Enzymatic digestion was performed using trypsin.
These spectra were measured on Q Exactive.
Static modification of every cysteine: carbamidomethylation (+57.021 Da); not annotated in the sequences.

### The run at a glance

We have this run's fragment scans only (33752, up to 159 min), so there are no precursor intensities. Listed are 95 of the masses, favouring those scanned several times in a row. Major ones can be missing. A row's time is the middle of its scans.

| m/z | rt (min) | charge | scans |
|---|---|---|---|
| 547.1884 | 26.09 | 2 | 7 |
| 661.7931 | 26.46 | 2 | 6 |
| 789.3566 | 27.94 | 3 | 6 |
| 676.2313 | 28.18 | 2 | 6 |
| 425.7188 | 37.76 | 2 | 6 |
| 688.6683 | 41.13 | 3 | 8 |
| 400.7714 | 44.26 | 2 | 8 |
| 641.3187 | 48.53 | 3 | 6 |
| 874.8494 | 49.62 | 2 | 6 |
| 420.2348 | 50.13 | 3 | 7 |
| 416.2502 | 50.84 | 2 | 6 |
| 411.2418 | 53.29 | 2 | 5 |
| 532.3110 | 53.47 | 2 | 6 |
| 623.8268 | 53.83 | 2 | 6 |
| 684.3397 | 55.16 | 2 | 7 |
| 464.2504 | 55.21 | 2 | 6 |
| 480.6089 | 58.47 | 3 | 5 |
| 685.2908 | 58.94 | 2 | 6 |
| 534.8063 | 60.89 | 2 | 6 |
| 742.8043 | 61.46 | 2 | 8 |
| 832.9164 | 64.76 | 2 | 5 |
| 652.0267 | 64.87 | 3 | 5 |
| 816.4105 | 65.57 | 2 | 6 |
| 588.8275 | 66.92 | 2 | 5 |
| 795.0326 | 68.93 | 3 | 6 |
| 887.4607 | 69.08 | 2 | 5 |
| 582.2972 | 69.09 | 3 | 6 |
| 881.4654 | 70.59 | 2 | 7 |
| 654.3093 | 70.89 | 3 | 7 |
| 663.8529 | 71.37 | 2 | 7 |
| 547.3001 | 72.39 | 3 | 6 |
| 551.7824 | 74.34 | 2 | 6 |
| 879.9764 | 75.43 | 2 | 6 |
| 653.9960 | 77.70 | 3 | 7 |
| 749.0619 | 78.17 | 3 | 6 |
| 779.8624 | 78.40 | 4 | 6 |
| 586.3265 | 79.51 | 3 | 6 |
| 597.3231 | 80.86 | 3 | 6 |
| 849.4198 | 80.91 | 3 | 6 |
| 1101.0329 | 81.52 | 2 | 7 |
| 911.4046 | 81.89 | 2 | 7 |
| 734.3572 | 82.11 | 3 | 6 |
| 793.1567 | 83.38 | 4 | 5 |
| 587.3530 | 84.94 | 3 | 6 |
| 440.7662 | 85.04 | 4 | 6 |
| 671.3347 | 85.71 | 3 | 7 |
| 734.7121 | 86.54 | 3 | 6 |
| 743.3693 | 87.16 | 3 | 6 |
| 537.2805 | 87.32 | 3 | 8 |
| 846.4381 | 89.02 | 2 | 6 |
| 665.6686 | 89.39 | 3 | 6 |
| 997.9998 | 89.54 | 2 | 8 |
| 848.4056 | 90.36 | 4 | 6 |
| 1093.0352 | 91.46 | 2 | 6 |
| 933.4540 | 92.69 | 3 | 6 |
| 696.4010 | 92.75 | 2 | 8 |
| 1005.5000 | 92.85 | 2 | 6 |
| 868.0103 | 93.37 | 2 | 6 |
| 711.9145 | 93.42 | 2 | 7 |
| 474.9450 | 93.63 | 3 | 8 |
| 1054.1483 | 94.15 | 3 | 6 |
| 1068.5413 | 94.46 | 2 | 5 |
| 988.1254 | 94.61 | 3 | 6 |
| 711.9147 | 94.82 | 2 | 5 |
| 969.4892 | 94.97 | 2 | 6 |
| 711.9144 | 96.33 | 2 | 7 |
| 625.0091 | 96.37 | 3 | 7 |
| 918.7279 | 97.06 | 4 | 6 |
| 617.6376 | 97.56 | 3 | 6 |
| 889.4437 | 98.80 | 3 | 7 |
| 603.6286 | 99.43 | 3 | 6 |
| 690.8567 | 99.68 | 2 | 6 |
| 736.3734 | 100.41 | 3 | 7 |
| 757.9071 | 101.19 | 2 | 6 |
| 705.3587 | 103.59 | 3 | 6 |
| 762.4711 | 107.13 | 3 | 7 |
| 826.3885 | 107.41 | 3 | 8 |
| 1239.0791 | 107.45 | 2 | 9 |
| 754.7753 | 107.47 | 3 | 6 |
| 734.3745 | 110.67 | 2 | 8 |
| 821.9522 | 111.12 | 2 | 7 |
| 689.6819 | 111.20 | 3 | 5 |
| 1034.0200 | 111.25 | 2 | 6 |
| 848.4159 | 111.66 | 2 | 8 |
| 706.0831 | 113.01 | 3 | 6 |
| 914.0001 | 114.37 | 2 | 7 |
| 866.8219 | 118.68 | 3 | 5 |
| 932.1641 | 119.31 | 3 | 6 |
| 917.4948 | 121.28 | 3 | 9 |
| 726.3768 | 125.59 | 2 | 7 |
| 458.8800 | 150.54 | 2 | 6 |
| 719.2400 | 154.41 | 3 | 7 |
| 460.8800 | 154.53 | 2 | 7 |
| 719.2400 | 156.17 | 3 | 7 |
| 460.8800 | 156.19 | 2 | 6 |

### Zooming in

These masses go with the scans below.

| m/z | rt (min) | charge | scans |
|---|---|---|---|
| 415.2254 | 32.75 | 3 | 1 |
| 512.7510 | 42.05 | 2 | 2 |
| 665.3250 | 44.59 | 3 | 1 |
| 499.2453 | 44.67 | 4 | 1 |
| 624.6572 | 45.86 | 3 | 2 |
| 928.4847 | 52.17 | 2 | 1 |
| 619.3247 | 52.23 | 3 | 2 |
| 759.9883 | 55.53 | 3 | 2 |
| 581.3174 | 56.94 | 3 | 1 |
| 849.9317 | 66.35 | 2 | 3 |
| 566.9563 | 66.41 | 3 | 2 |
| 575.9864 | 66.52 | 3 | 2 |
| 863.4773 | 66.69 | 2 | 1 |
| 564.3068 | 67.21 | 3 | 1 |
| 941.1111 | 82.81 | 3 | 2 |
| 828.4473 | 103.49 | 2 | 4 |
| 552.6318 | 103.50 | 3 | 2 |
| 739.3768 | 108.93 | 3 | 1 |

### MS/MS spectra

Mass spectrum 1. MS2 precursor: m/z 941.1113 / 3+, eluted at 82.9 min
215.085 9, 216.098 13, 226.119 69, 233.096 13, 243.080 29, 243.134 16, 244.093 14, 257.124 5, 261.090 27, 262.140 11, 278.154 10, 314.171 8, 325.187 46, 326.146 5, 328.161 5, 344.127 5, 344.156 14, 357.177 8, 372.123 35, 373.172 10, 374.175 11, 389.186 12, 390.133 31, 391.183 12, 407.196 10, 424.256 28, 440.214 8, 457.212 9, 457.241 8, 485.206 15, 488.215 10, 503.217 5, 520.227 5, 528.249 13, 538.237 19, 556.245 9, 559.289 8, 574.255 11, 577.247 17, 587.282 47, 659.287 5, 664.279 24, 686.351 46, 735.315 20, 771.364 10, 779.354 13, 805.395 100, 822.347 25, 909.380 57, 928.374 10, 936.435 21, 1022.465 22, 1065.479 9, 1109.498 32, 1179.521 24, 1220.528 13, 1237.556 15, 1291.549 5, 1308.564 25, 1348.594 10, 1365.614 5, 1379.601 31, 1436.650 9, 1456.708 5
Identified fragments: y_9 909.380, b_5 587.282, b_6 686.351, PQV internal 325.187, y_11 1109.498, PQVV internal 424.256, y_8 822.347, y_6 664.279, y_10 1022.465, y_7 735.315, y_5 577.247, y_12 1237.556, SQQ internal 344.156, ASG internal 216.098, y_12-NH3 1220.528, y_3 391.183, y_2 262.140, y_3-H2O 373.172, y_13-NH3 1348.594, b_4 488.215, y_14 1436.650, QLD internal 357.177, SQQL internal 457.241, DPQV internal 440.214, a_5 559.289, b_13 1456.708, y_10-NH3++ 503.217, y_13 1365.614, SQQ-H2O internal 326.146, QAQ internal 328.161, y_4 520.227
Possible peptides:
* FDPQVVSQQLDQAQQSLSSASGEEDK, near certain

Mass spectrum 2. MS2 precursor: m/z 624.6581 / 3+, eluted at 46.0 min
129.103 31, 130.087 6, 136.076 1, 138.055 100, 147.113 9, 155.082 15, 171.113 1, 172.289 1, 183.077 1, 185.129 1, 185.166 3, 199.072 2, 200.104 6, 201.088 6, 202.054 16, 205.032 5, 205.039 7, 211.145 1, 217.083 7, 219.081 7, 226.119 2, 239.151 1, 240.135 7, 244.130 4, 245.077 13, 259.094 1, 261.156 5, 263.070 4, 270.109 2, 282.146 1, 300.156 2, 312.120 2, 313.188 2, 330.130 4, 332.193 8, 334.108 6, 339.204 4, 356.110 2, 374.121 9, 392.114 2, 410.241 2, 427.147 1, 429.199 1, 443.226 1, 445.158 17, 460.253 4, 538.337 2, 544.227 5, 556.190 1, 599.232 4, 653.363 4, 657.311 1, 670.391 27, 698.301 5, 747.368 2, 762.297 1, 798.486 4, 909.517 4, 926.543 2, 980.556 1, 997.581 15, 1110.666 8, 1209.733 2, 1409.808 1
Identified fragments: y_1-H2O 129.103, y_6 670.391, DEEA internal 445.158, b_2-CH4SO 155.082, y_9 997.581, DEE internal 374.121, y_1 147.113, y_10 1110.666, y_3 332.193, b_2 219.081, y_1-NH3 130.087, b_3 334.108, b_7-CH4SO 698.301, y_2 261.156, PLQ internal 339.204, b_6-CH4SO 599.232, y_7 798.486, y_4 460.253, y_2-NH3 244.130, y_6-NH3 653.363, EEA internal 330.130, y_8-NH3 909.517, y_8 926.543, DEE-H2O internal 356.110, PLQA internal 410.241, b_3-CH4SO 270.109, EAV internal 300.156, M[Oxidation]DE internal 392.114, EEA-H2O internal 312.120, IAQ internal 313.188, y_11 1209.733, EEAV internal 429.199, b_7 762.297, EAV-H2O internal 282.146, y_13 1409.808, y_9-NH3 980.556, y_4-NH3 443.226
Possible peptides:
* AM[Oxidation]DEEAVIAQKPLQANK, near certain

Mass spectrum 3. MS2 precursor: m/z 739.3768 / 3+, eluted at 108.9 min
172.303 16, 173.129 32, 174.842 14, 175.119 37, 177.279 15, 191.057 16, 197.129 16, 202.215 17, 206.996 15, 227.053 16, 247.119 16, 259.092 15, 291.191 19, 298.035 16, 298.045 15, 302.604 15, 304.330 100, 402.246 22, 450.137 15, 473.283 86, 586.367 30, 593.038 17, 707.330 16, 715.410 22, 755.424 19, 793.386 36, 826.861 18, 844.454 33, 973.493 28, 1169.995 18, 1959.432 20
Identified fragments: y_4 473.283, y_1 175.119, y_7 844.454, a_2 173.129, y_5 586.367, y_8 973.493, y_6 715.410, y_3 402.246, b_7 755.424, EE internal 259.092
Possible peptides:
* TVEQALLEVMEEEELANLR, very likely

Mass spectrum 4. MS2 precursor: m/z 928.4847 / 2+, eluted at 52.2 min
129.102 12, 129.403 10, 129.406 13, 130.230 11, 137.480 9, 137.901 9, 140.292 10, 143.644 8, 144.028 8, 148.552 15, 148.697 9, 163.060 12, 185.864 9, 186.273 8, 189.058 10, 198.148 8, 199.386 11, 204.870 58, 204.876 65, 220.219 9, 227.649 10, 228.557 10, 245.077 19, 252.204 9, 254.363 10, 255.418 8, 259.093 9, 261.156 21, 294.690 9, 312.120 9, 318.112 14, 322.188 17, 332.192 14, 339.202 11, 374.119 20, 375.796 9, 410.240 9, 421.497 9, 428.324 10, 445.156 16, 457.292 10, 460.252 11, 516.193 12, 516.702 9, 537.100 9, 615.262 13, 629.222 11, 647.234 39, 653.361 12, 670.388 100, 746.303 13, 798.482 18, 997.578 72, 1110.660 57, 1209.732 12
Compared with scan 2, the neutral mass is about 16.00 Da lighter. Recurring here: scan 2's y_2, y_3, y_4, y_6, y_7, y_9, y_10 and y_11. Moved by the same mass: scan 2's b_3 to 318.112, b_7 to 746.303.
Identified fragments: y_6 670.388, y_9 997.578, y_10 1110.660, b_6 647.234, y_2 261.156, DEE internal 374.119, DE internal 245.077, y_7 798.482, DEEA internal 445.156, b_3 318.112, y_3 332.192, b_7 746.303, y_1-H2O 129.102, y_11 1209.732, y_6-NH3 653.361, PLQ internal 339.202, b_6-H2O 629.222, y_4 460.252, EE internal 259.093, PLQA internal 410.240
Possible peptides:
* AMDEEAVIAQKPLQANK, near certain

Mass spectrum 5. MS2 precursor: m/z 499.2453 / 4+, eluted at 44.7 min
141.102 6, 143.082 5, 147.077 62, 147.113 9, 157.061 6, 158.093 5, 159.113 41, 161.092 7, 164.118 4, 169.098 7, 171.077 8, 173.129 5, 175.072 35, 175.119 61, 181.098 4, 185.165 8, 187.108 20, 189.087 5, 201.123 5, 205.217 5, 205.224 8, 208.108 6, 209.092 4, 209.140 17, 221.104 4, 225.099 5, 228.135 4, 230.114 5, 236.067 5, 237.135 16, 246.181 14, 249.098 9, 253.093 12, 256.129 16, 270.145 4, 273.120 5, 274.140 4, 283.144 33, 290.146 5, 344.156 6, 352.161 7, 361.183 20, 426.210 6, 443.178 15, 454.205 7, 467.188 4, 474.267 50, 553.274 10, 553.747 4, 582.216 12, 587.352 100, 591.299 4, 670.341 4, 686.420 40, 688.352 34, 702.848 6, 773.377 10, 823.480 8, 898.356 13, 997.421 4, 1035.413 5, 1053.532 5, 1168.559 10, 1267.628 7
Identified fragments: y_5 587.352, a_2 147.077, y_1 175.119, y_4 474.267, SV-CO internal 159.113, y_6 686.420, b_2 175.072, SV internal 187.108, y_3 361.183, HV-CO internal 209.140, HV internal 237.135, b_3-H2O 256.129, DH internal 253.093, y_10 1168.559, ST-H2O internal 171.077, y_7 823.480, SV-H2O internal 169.098, HVD internal 352.161, STQH internal 454.205, ST-CO internal 161.092, y_11 1267.628, b_2-H2O 157.061, y_12++ 702.848, y_3-NH3 344.156, y_1-NH3 158.093, TQ internal 230.114, y_9 1053.532, y_2-NH3 273.120, DH-CO internal 225.099, y_2 290.146, ST internal 189.087, b_3 274.140, HVDD internal 467.188, y_3++ 181.098
Possible peptides:
* SSVSTQHVDDDHVILADR, near certain

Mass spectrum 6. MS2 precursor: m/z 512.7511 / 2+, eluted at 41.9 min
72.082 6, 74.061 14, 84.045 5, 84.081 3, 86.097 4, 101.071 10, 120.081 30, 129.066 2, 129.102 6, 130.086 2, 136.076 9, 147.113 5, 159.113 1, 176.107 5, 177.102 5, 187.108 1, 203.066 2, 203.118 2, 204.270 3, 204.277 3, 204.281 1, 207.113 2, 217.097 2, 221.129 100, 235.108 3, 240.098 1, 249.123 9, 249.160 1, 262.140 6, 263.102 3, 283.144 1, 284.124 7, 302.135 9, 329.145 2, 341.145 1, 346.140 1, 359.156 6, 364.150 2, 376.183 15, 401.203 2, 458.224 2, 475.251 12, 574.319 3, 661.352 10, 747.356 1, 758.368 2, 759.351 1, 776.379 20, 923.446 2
Identified fragments: a_2 221.129, immonium F 120.081, y_7 776.379, y_3 376.183, a_1 74.061, y_4 475.251, y_6 661.352, b_2 249.123, DSV internal 302.135, DSV-H2O internal 284.124, immonium V 72.082, y_2 262.140, y_3-NH3 359.156, y_1-H2O 129.102, y_1 147.113, y_5 574.319, FD internal 263.102, immonium K-NH3 84.081, FD-CO internal 235.108, b_3 364.150, VND internal 329.145, y_4-NH3 458.224, DSVV internal 401.203, y_1-NH3 130.086, y_7-H2O 758.368, DS internal 203.066, y_8 923.446, b_3-H2O 346.140, SV-CO internal 159.113, SV internal 187.108, y_7-NH3 759.351
Possible peptides:
* TFDSVVNDK, near certain

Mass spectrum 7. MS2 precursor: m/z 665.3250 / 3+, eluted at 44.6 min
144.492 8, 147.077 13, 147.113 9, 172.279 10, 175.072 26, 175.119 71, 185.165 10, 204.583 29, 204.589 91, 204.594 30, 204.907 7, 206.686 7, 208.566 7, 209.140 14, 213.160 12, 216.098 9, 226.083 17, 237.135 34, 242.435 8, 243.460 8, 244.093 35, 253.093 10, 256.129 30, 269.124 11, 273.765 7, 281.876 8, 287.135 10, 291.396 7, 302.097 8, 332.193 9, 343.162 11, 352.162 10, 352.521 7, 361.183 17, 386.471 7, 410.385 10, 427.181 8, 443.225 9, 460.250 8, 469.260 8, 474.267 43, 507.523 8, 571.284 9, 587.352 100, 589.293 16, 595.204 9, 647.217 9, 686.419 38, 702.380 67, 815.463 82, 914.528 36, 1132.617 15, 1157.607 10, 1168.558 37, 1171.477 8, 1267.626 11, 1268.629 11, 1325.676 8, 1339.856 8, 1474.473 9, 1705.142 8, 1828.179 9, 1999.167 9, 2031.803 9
The same neutral mass as scan 5, at another charge and at about the same time. Recurring here: that scan's b_2, y_1, y_3, y_4, y_5, y_6, y_10 and y_11.
Identified fragments: y_5 587.352, y_1 175.119, y_4 474.267, y_6 686.419, y_10 1168.558, b_3-H2O 256.129, b_2 175.072, y_3 361.183, a_2 147.077, b_4-H2O 343.162, y_11 isotope 1268.629, y_11 1267.626, HVD internal 352.162, b_11 1171.477
Possible peptides:
* SSVSTQHVDDDHVILADR, near certain

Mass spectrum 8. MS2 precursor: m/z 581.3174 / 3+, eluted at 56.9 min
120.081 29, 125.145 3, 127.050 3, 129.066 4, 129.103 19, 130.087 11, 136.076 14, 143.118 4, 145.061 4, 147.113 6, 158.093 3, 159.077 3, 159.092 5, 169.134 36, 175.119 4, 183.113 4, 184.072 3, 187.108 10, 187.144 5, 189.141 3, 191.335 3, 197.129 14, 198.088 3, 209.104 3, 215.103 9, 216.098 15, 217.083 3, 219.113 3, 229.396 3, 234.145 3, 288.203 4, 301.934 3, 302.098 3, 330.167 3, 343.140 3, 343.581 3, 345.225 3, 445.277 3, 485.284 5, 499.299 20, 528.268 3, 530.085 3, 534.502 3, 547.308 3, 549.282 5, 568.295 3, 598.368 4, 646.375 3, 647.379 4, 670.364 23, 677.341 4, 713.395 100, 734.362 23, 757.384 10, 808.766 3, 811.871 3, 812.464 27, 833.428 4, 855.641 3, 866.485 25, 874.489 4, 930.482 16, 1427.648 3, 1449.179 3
Identified fragments: b_7 713.395, VP-CO internal 169.134, b_8 812.464, y_9-CH4SO 866.485, y_7 734.362, y_7-CH4SO 670.364, b_5 499.299, y_9 930.482, VP internal 197.129, VD-CO internal 187.108, VD internal 215.103, y_5-CH4SO 485.284, y_5 549.282, y_8 833.428, b_6 598.368, y_1 175.119, GA internal 129.066, y_6 677.341, TG internal 159.077, b_3++ 158.093, y_3 345.225
Possible peptides:
* RTGAIVDVPVGQGM[Oxidation]LGR, near certain

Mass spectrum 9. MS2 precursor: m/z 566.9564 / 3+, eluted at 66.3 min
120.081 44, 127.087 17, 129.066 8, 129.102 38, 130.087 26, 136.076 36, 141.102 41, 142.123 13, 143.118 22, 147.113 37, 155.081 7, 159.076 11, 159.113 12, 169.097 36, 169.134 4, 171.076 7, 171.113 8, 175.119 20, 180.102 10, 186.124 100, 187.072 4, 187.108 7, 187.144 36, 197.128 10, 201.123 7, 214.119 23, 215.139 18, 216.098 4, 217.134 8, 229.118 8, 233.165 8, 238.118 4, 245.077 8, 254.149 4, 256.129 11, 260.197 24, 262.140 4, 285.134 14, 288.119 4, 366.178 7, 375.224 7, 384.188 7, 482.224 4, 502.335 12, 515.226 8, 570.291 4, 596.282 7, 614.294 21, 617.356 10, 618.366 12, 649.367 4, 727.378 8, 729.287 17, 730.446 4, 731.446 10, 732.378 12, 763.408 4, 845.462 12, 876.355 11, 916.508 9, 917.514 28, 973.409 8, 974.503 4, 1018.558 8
Identified fragments: a_2 186.124, y_1-H2O 129.102, y_1 147.113, y_1-NH3 130.087, y_2 260.197, b_2 214.119, y_6 732.378, y_7 845.462, PAS internal 256.129, y_5 617.356, PASQ internal 384.188, y_3 375.224, PAS-H2O internal 238.118, y_8 974.503
Possible peptides:
* NVPASQQELDELDLK, near certain

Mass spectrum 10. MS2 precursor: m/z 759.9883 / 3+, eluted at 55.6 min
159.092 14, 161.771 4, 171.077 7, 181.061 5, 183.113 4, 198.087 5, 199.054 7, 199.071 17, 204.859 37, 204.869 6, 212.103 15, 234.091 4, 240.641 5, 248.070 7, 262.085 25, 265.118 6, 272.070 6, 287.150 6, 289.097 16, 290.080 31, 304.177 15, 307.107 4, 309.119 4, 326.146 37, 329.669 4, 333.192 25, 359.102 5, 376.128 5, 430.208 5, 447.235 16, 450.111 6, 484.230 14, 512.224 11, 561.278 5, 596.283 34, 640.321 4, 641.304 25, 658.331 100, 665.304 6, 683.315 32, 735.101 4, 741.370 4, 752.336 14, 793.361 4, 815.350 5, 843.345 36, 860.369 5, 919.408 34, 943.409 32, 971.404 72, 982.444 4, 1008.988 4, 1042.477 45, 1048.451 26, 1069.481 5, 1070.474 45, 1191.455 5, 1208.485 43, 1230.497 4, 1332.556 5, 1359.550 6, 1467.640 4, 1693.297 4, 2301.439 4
Identified fragments: y_5 658.331, b_7 971.404, a_8 1042.477, b_8 1070.474, y_9 1208.485, PNN internal 326.146, b_6 843.345, y_7 919.408, b_4 596.283, b_5 683.315, a_7 943.409, CE internal 290.080, y_8 1048.451, CT internal 262.085, y_5-NH3 641.304, y_2 333.192, y_3 447.235, CQ internal 289.097, b_2 304.177, PN internal 212.103, immonium W 159.092, PNNW internal 512.224, SC internal 248.070, b_2-NH3 287.150, CE-H2O internal 272.070, CEC internal 450.111, b_10 1359.550, b_5-H2O 665.304, y_9-NH3 1191.455, y_3-NH3 430.208, y_4 561.278, a_6 815.350, SCQ internal 376.128, CT-CO internal 234.091, y_5++ 329.669, b_9 1230.497, y_6-H2O 741.370
Possible peptides:
* FRYESCQVCECTPNNWK, near certain

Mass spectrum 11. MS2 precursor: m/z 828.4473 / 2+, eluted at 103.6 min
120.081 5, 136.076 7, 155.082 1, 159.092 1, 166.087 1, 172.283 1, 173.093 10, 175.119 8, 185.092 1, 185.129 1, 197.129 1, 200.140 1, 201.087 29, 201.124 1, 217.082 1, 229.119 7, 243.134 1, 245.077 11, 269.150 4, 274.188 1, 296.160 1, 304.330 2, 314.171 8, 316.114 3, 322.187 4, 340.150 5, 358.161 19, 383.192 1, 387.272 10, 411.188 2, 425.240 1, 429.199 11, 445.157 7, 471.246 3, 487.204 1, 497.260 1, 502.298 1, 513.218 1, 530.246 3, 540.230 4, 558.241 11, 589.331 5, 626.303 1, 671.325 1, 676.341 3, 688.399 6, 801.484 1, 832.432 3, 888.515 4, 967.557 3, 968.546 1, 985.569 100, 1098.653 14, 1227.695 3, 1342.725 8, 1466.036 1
Identified fragments: y_9 985.569, b_2 201.087, EID internal 358.161, y_10 1098.653, b_5 558.241, b_4 429.199, DE internal 245.077, y_3 387.272, a_2 173.093, y_1 175.119, b_3 314.171, y_12 1342.725, ID internal 229.119, y_6 688.399, y_5 589.331, EID-H2O internal 340.150, y_8 888.515, b_5-H2O 540.230, y_9-H2O 967.557, y_11 1227.695, a_5 530.246, IDEL internal 471.246, b_4-H2O 411.188, b_6 671.325, y_4 502.298, PS internal 185.092, EI internal 243.134, DE-CO internal 217.082, y_9-NH3 968.546, SL internal 201.124, y_2 274.188, b_3-H2O 296.160, EIDE internal 487.204, y_7 801.484
Possible peptides:
* AEIDELPSLVSDLVR, near certain

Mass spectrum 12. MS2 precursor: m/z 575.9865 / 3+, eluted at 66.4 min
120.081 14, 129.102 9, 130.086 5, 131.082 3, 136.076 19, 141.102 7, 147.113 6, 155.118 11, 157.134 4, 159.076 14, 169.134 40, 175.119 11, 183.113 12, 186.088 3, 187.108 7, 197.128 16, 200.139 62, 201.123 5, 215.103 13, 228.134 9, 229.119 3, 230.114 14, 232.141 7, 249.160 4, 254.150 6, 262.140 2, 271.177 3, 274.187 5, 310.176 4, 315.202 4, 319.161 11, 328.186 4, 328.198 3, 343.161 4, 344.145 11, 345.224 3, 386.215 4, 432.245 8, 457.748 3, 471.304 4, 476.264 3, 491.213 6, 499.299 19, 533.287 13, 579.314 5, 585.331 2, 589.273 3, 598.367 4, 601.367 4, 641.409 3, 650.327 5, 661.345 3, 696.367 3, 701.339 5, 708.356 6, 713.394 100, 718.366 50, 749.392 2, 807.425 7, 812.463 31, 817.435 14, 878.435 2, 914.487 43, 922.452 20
Relative to scan 8, this peptide measures about 15.99 Da lighter. Recurring here: that scan's b_5, b_6, b_7, b_8, y_1 and y_3. Moved by the same mass: that scan's y_5 to 533.287, y_6 to 661.345, y_7 to 718.366, y_8 to 817.435, y_9 to 914.487.
Identified fragments: b_7 713.394, y_7 718.366, y_9 914.487, VP-CO internal 169.134, b_8 812.463, b_5 499.299, VP internal 197.128, y_8 817.435, TGA internal 230.114, TG internal 159.076, VD internal 215.103, y_5 533.287, y_1 175.119, y_2 232.141, VD-CO internal 187.108, PVG internal 254.150, y_7-NH3 701.339, a_5 471.304, b_6 598.367, b_4 386.215, IVD internal 328.186, y_6 661.345, b_7-NH3 696.367, y_3-NH3 328.198, y_4 476.264, y_3 345.224, TG-CO internal 131.082, GQ internal 186.088, y_9++ 457.748
Possible peptides:
* RTGAIVDVPVGQGMLGR, near certain

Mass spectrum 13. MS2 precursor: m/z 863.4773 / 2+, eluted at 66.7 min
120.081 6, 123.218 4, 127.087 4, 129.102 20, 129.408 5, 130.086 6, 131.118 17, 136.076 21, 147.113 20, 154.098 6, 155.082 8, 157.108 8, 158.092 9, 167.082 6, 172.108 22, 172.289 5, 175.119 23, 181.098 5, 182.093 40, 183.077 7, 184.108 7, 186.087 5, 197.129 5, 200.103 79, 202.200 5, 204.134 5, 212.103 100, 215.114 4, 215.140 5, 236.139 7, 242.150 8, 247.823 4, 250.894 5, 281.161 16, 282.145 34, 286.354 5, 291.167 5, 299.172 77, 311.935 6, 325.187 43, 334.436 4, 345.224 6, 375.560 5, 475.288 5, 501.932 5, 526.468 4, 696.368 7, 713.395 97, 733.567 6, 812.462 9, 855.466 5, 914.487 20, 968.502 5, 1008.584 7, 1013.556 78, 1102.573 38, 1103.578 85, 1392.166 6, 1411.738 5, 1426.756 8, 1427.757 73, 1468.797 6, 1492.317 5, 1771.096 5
Same neutral mass as scan 12, at another charge and at about the same time. Recurring here: scan 12's b_7, b_8, y_1, y_3 and y_9.
Identified fragments: b_7 713.395, y_10 1013.556, y_1 175.119, y_9 914.487, b_8 812.462, y_1-NH3 158.092, GAI internal 242.150, y_1-H2O 157.108, b_7-NH3 696.368, b_10 1008.584, y_15 1468.797, y_3 345.224, y_2-NH3 215.114
Possible peptides:
* RTGAIVDVPVGQGMLGR, very likely

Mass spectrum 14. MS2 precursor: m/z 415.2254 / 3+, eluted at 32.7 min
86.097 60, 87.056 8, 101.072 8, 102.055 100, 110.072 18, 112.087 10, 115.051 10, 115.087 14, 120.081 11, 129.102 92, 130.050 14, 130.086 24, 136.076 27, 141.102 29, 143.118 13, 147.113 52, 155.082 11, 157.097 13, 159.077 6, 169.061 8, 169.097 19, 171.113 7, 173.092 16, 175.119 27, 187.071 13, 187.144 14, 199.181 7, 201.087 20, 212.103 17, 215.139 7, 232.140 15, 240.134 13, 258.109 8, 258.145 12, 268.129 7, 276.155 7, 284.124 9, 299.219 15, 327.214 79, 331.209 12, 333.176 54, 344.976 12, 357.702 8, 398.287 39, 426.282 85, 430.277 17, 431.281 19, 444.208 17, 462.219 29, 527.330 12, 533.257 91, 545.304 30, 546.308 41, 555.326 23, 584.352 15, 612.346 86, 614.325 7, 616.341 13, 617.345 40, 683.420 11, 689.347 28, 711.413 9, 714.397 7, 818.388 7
Identified fragments: immonium E 102.055, y_1-H2O 129.102, y_5 533.257, b_6 612.346, b_4 426.282, b_3 327.214, y_3 333.176, y_1 147.113, a_4 398.287, y_4 462.219, y_7 689.347, y_1-NH3 130.086, b_5 555.326, AE internal 201.087, y_4-H2O 444.208, AE-CO internal 173.092, a_6 584.352, a_3 299.219, GV internal 157.097, VA-CO internal 143.118, EG internal 187.071, y_2-H2O 258.145, a_5 527.330, a_7 683.420, b_2-NH3++ 120.081, immonium R-NH3 112.087, b_7 711.413, EG-H2O internal 169.061, AEG internal 258.109, y_8 818.388, VA internal 171.113, y_2 276.155, EG-CO internal 159.077
Possible peptides:
* RVAVEGVAEGEK, near certain

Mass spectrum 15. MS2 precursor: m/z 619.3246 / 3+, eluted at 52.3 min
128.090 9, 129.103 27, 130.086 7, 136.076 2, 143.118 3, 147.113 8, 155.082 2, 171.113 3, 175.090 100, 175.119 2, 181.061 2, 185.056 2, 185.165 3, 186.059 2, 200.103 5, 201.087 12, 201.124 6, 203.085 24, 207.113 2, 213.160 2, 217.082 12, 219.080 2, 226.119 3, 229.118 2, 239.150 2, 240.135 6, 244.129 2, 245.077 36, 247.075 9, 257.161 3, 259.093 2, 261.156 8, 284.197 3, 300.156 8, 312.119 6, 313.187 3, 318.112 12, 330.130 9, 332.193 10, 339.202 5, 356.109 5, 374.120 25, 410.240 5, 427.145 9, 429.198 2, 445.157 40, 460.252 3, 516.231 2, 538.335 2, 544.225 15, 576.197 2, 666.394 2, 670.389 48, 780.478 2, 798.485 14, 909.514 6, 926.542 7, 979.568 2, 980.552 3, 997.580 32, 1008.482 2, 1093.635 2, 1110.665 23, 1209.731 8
The same neutral mass as scan 4, in a different charge state and at about the same time. Shared peaks include scan 4's y_2, y_3, y_4, y_6, y_7, y_9, y_10 and y_11.
Identified fragments: a_2 175.090, y_6 670.389, DEEA internal 445.157, DE internal 245.077, y_9 997.580, y_1-H2O 129.103, DEE internal 374.120, b_2 203.085, y_10 1110.665, y_7 798.485, EA internal 201.087, DE-CO internal 217.082, b_3 318.112, y_3 332.193, EEA internal 330.130, MD internal 247.075, y_11 1209.731, y_2 261.156, EAV internal 300.156, y_1 147.113, y_8 926.542, y_1-NH3 130.086, y_8-NH3 909.514, EEA-H2O internal 312.119, PLQA internal 410.240, DEE-H2O internal 356.109, AQ internal 200.103, PLQ internal 339.202, AVI internal 284.197, AV-CO internal 143.118, y_9-NH3 980.552, IAQ internal 313.187, y_4 460.252, QK internal 257.161, AV internal 171.113, VI-CO internal 185.165, EEAV internal 429.198, VI internal 213.160, y_2-NH3 244.129, y_10-NH3 1093.635, b_5 576.197, MD-CO internal 219.080, EE internal 259.093
Possible peptides:
* AMDEEAVIAQKPLQANK, near certain

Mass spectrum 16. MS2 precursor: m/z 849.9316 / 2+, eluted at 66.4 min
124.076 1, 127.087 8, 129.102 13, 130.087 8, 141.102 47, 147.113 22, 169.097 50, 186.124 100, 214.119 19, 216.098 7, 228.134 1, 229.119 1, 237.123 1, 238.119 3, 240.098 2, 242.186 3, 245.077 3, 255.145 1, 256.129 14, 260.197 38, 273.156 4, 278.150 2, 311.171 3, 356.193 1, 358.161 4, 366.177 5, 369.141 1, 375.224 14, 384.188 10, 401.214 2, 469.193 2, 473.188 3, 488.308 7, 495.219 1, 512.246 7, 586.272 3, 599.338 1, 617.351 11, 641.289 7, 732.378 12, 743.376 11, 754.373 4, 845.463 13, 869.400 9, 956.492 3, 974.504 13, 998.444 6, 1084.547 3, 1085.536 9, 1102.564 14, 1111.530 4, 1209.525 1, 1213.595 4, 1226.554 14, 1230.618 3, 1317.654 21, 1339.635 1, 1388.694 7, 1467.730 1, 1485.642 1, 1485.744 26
Same neutral mass as scan 9, in a different charge state and at about the same time. Shared peaks include scan 9's b_2, y_1, y_2, y_3, y_5, y_6, y_7 and y_8.
Identified fragments: a_2 186.124, PA internal 169.097, PA-CO internal 141.102, y_2 260.197, y_13 1485.744, y_1 147.113, y_11 1317.654, b_2 214.119, y_3 375.224, y_9 1102.564, PAS internal 256.129, y_8 974.504, y_7 845.463, y_1-H2O 129.102, y_6 732.378, y_13++ 743.376, y_5 617.351, PASQ internal 384.188, y_9-NH3 1085.536, y_1-NH3 130.087, y_12 1388.694, y_4 488.308, SQ internal 216.098, PASQQ internal 512.246, PASQQE internal 641.289, y_10-NH3 1213.595, ELD internal 358.161, y_10 1230.618, y_2-H2O 242.186, b_3 311.171, DELD internal 473.188, y_9-H2O 1084.547, DE internal 245.077, y_8-H2O 956.492, PAS-H2O internal 238.119, y_5-H2O 599.338, LD internal 229.119, y_13-H2O 1467.730
Possible peptides:
* NVPASQQELDELDLK, near certain

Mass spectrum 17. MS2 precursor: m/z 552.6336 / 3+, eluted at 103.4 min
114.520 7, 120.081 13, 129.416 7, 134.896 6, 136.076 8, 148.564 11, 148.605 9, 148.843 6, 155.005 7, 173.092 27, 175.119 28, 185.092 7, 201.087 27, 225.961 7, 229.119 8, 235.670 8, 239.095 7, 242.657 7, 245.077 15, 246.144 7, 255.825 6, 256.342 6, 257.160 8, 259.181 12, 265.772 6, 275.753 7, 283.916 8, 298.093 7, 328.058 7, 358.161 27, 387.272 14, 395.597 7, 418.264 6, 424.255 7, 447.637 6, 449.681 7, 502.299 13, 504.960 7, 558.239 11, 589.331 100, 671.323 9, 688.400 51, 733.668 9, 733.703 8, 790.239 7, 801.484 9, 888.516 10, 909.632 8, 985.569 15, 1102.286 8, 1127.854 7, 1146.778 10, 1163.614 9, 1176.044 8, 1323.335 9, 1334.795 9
Same neutral mass as scan 11, at another charge and at about the same time. Shared peaks include that scan's y_1, y_3, y_4, y_5, y_6, y_7, y_8 and y_9.
Identified fragments: y_5 589.331, y_6 688.400, y_1 175.119, EID internal 358.161, b_2 201.087, a_2 173.092, y_9 985.569, DE internal 245.077, y_3 387.272, y_4 502.299, b_5 558.239, y_8 888.516, b_6 671.323, y_7 801.484, ID internal 229.119, y_2-NH3 257.160, PS internal 185.092
Possible peptides:
* AEIDELPSLVSDLVR, near certain

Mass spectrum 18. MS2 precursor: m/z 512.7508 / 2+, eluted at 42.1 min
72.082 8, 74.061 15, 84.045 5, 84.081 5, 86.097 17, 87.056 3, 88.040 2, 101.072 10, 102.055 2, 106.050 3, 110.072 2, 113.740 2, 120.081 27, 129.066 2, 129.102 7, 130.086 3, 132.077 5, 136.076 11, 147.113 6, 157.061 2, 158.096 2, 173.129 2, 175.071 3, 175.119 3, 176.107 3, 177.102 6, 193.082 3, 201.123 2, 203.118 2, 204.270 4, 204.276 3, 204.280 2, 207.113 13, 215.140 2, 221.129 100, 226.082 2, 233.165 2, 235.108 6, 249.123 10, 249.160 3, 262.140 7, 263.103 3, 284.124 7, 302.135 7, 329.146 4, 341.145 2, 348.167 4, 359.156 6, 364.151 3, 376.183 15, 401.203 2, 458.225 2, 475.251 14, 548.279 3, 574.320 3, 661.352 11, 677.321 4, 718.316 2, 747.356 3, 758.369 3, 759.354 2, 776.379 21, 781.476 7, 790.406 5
Same precursor as scan 6 and at about the same time. Recurring here: scan 6's b_3, y_1, y_2, y_3, y_4, y_5, y_6 and y_7.
Identified fragments: a_2 221.129, immonium F 120.081, y_7 776.379, a_1 74.061, y_3 376.183, y_4 475.251, y_6 661.352, b_2 249.123, immonium V 72.082, DSV-H2O internal 284.124, y_2 262.140, y_1-H2O 129.102, DSV internal 302.135, FD-CO internal 235.108, y_1 147.113, y_3-NH3 359.156, immonium K-NH3 84.081, VND internal 329.146, immonium N 87.056, b_3 364.151, FD internal 263.103, y_7-H2O 758.369, y_1-NH3 130.086, y_5 574.320, DSVV internal 401.203, y_7-NH3 759.354, immonium D 88.040, y_4-NH3 458.225
Possible peptides:
* TFDSVVNDK, near certain

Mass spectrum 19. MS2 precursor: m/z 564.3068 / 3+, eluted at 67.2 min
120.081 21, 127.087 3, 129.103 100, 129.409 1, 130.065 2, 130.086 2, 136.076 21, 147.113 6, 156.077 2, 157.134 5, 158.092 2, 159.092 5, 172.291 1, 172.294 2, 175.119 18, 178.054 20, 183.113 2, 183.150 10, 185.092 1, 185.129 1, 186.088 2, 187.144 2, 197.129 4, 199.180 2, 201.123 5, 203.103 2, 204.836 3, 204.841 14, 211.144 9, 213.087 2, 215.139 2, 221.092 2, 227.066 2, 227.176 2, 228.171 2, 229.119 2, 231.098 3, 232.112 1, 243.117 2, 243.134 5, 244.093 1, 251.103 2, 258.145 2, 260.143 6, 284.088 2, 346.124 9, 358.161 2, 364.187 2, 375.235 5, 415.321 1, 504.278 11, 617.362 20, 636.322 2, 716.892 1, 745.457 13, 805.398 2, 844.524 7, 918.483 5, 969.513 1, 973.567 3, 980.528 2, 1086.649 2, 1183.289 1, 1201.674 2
Identified fragments: y_5 617.362, y_1 175.119, y_6 745.457, y_4 504.278, TED internal 346.124, y_7 844.524, b_2 260.143, y_3 375.235, y_8 973.567, y_10 1201.674, y_9 1086.649, EDL internal 358.161, y_1-NH3 158.092, b_2-NH3 243.117
Possible peptides:
* MKTEDLEVKLESLR, near certain

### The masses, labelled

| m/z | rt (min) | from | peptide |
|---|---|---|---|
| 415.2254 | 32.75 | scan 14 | RVAVEGVAEGEK |
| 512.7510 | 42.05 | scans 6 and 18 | TFDSVVNDK |
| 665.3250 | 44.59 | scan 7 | SSVSTQHVDDDHVILADR |
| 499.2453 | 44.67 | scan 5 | SSVSTQHVDDDHVILADR |
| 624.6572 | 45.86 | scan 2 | AM[Oxidation]DEEAVIAQKPLQANK |
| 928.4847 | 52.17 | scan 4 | AMDEEAVIAQKPLQANK |
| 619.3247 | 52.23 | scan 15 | AMDEEAVIAQKPLQANK |
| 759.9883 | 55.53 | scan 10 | FRYESCQVCECTPNNWK |
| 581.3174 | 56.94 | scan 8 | RTGAIVDVPVGQGM[Oxidation]LGR |
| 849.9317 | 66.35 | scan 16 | NVPASQQELDELDLK |
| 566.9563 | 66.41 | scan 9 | NVPASQQELDELDLK |
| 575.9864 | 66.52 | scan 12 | RTGAIVDVPVGQGMLGR |
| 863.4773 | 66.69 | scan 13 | RTGAIVDVPVGQGMLGR |
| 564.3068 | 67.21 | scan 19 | MKTEDLEVKLESLR |
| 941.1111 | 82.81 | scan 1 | FDPQVVSQQLDQAQQSLSSASGEEDK |
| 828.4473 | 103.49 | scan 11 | AEIDELPSLVSDLVR |
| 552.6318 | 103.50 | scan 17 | AEIDELPSLVSDLVR |
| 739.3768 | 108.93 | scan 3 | TVEQALLEVMEEEELANLR |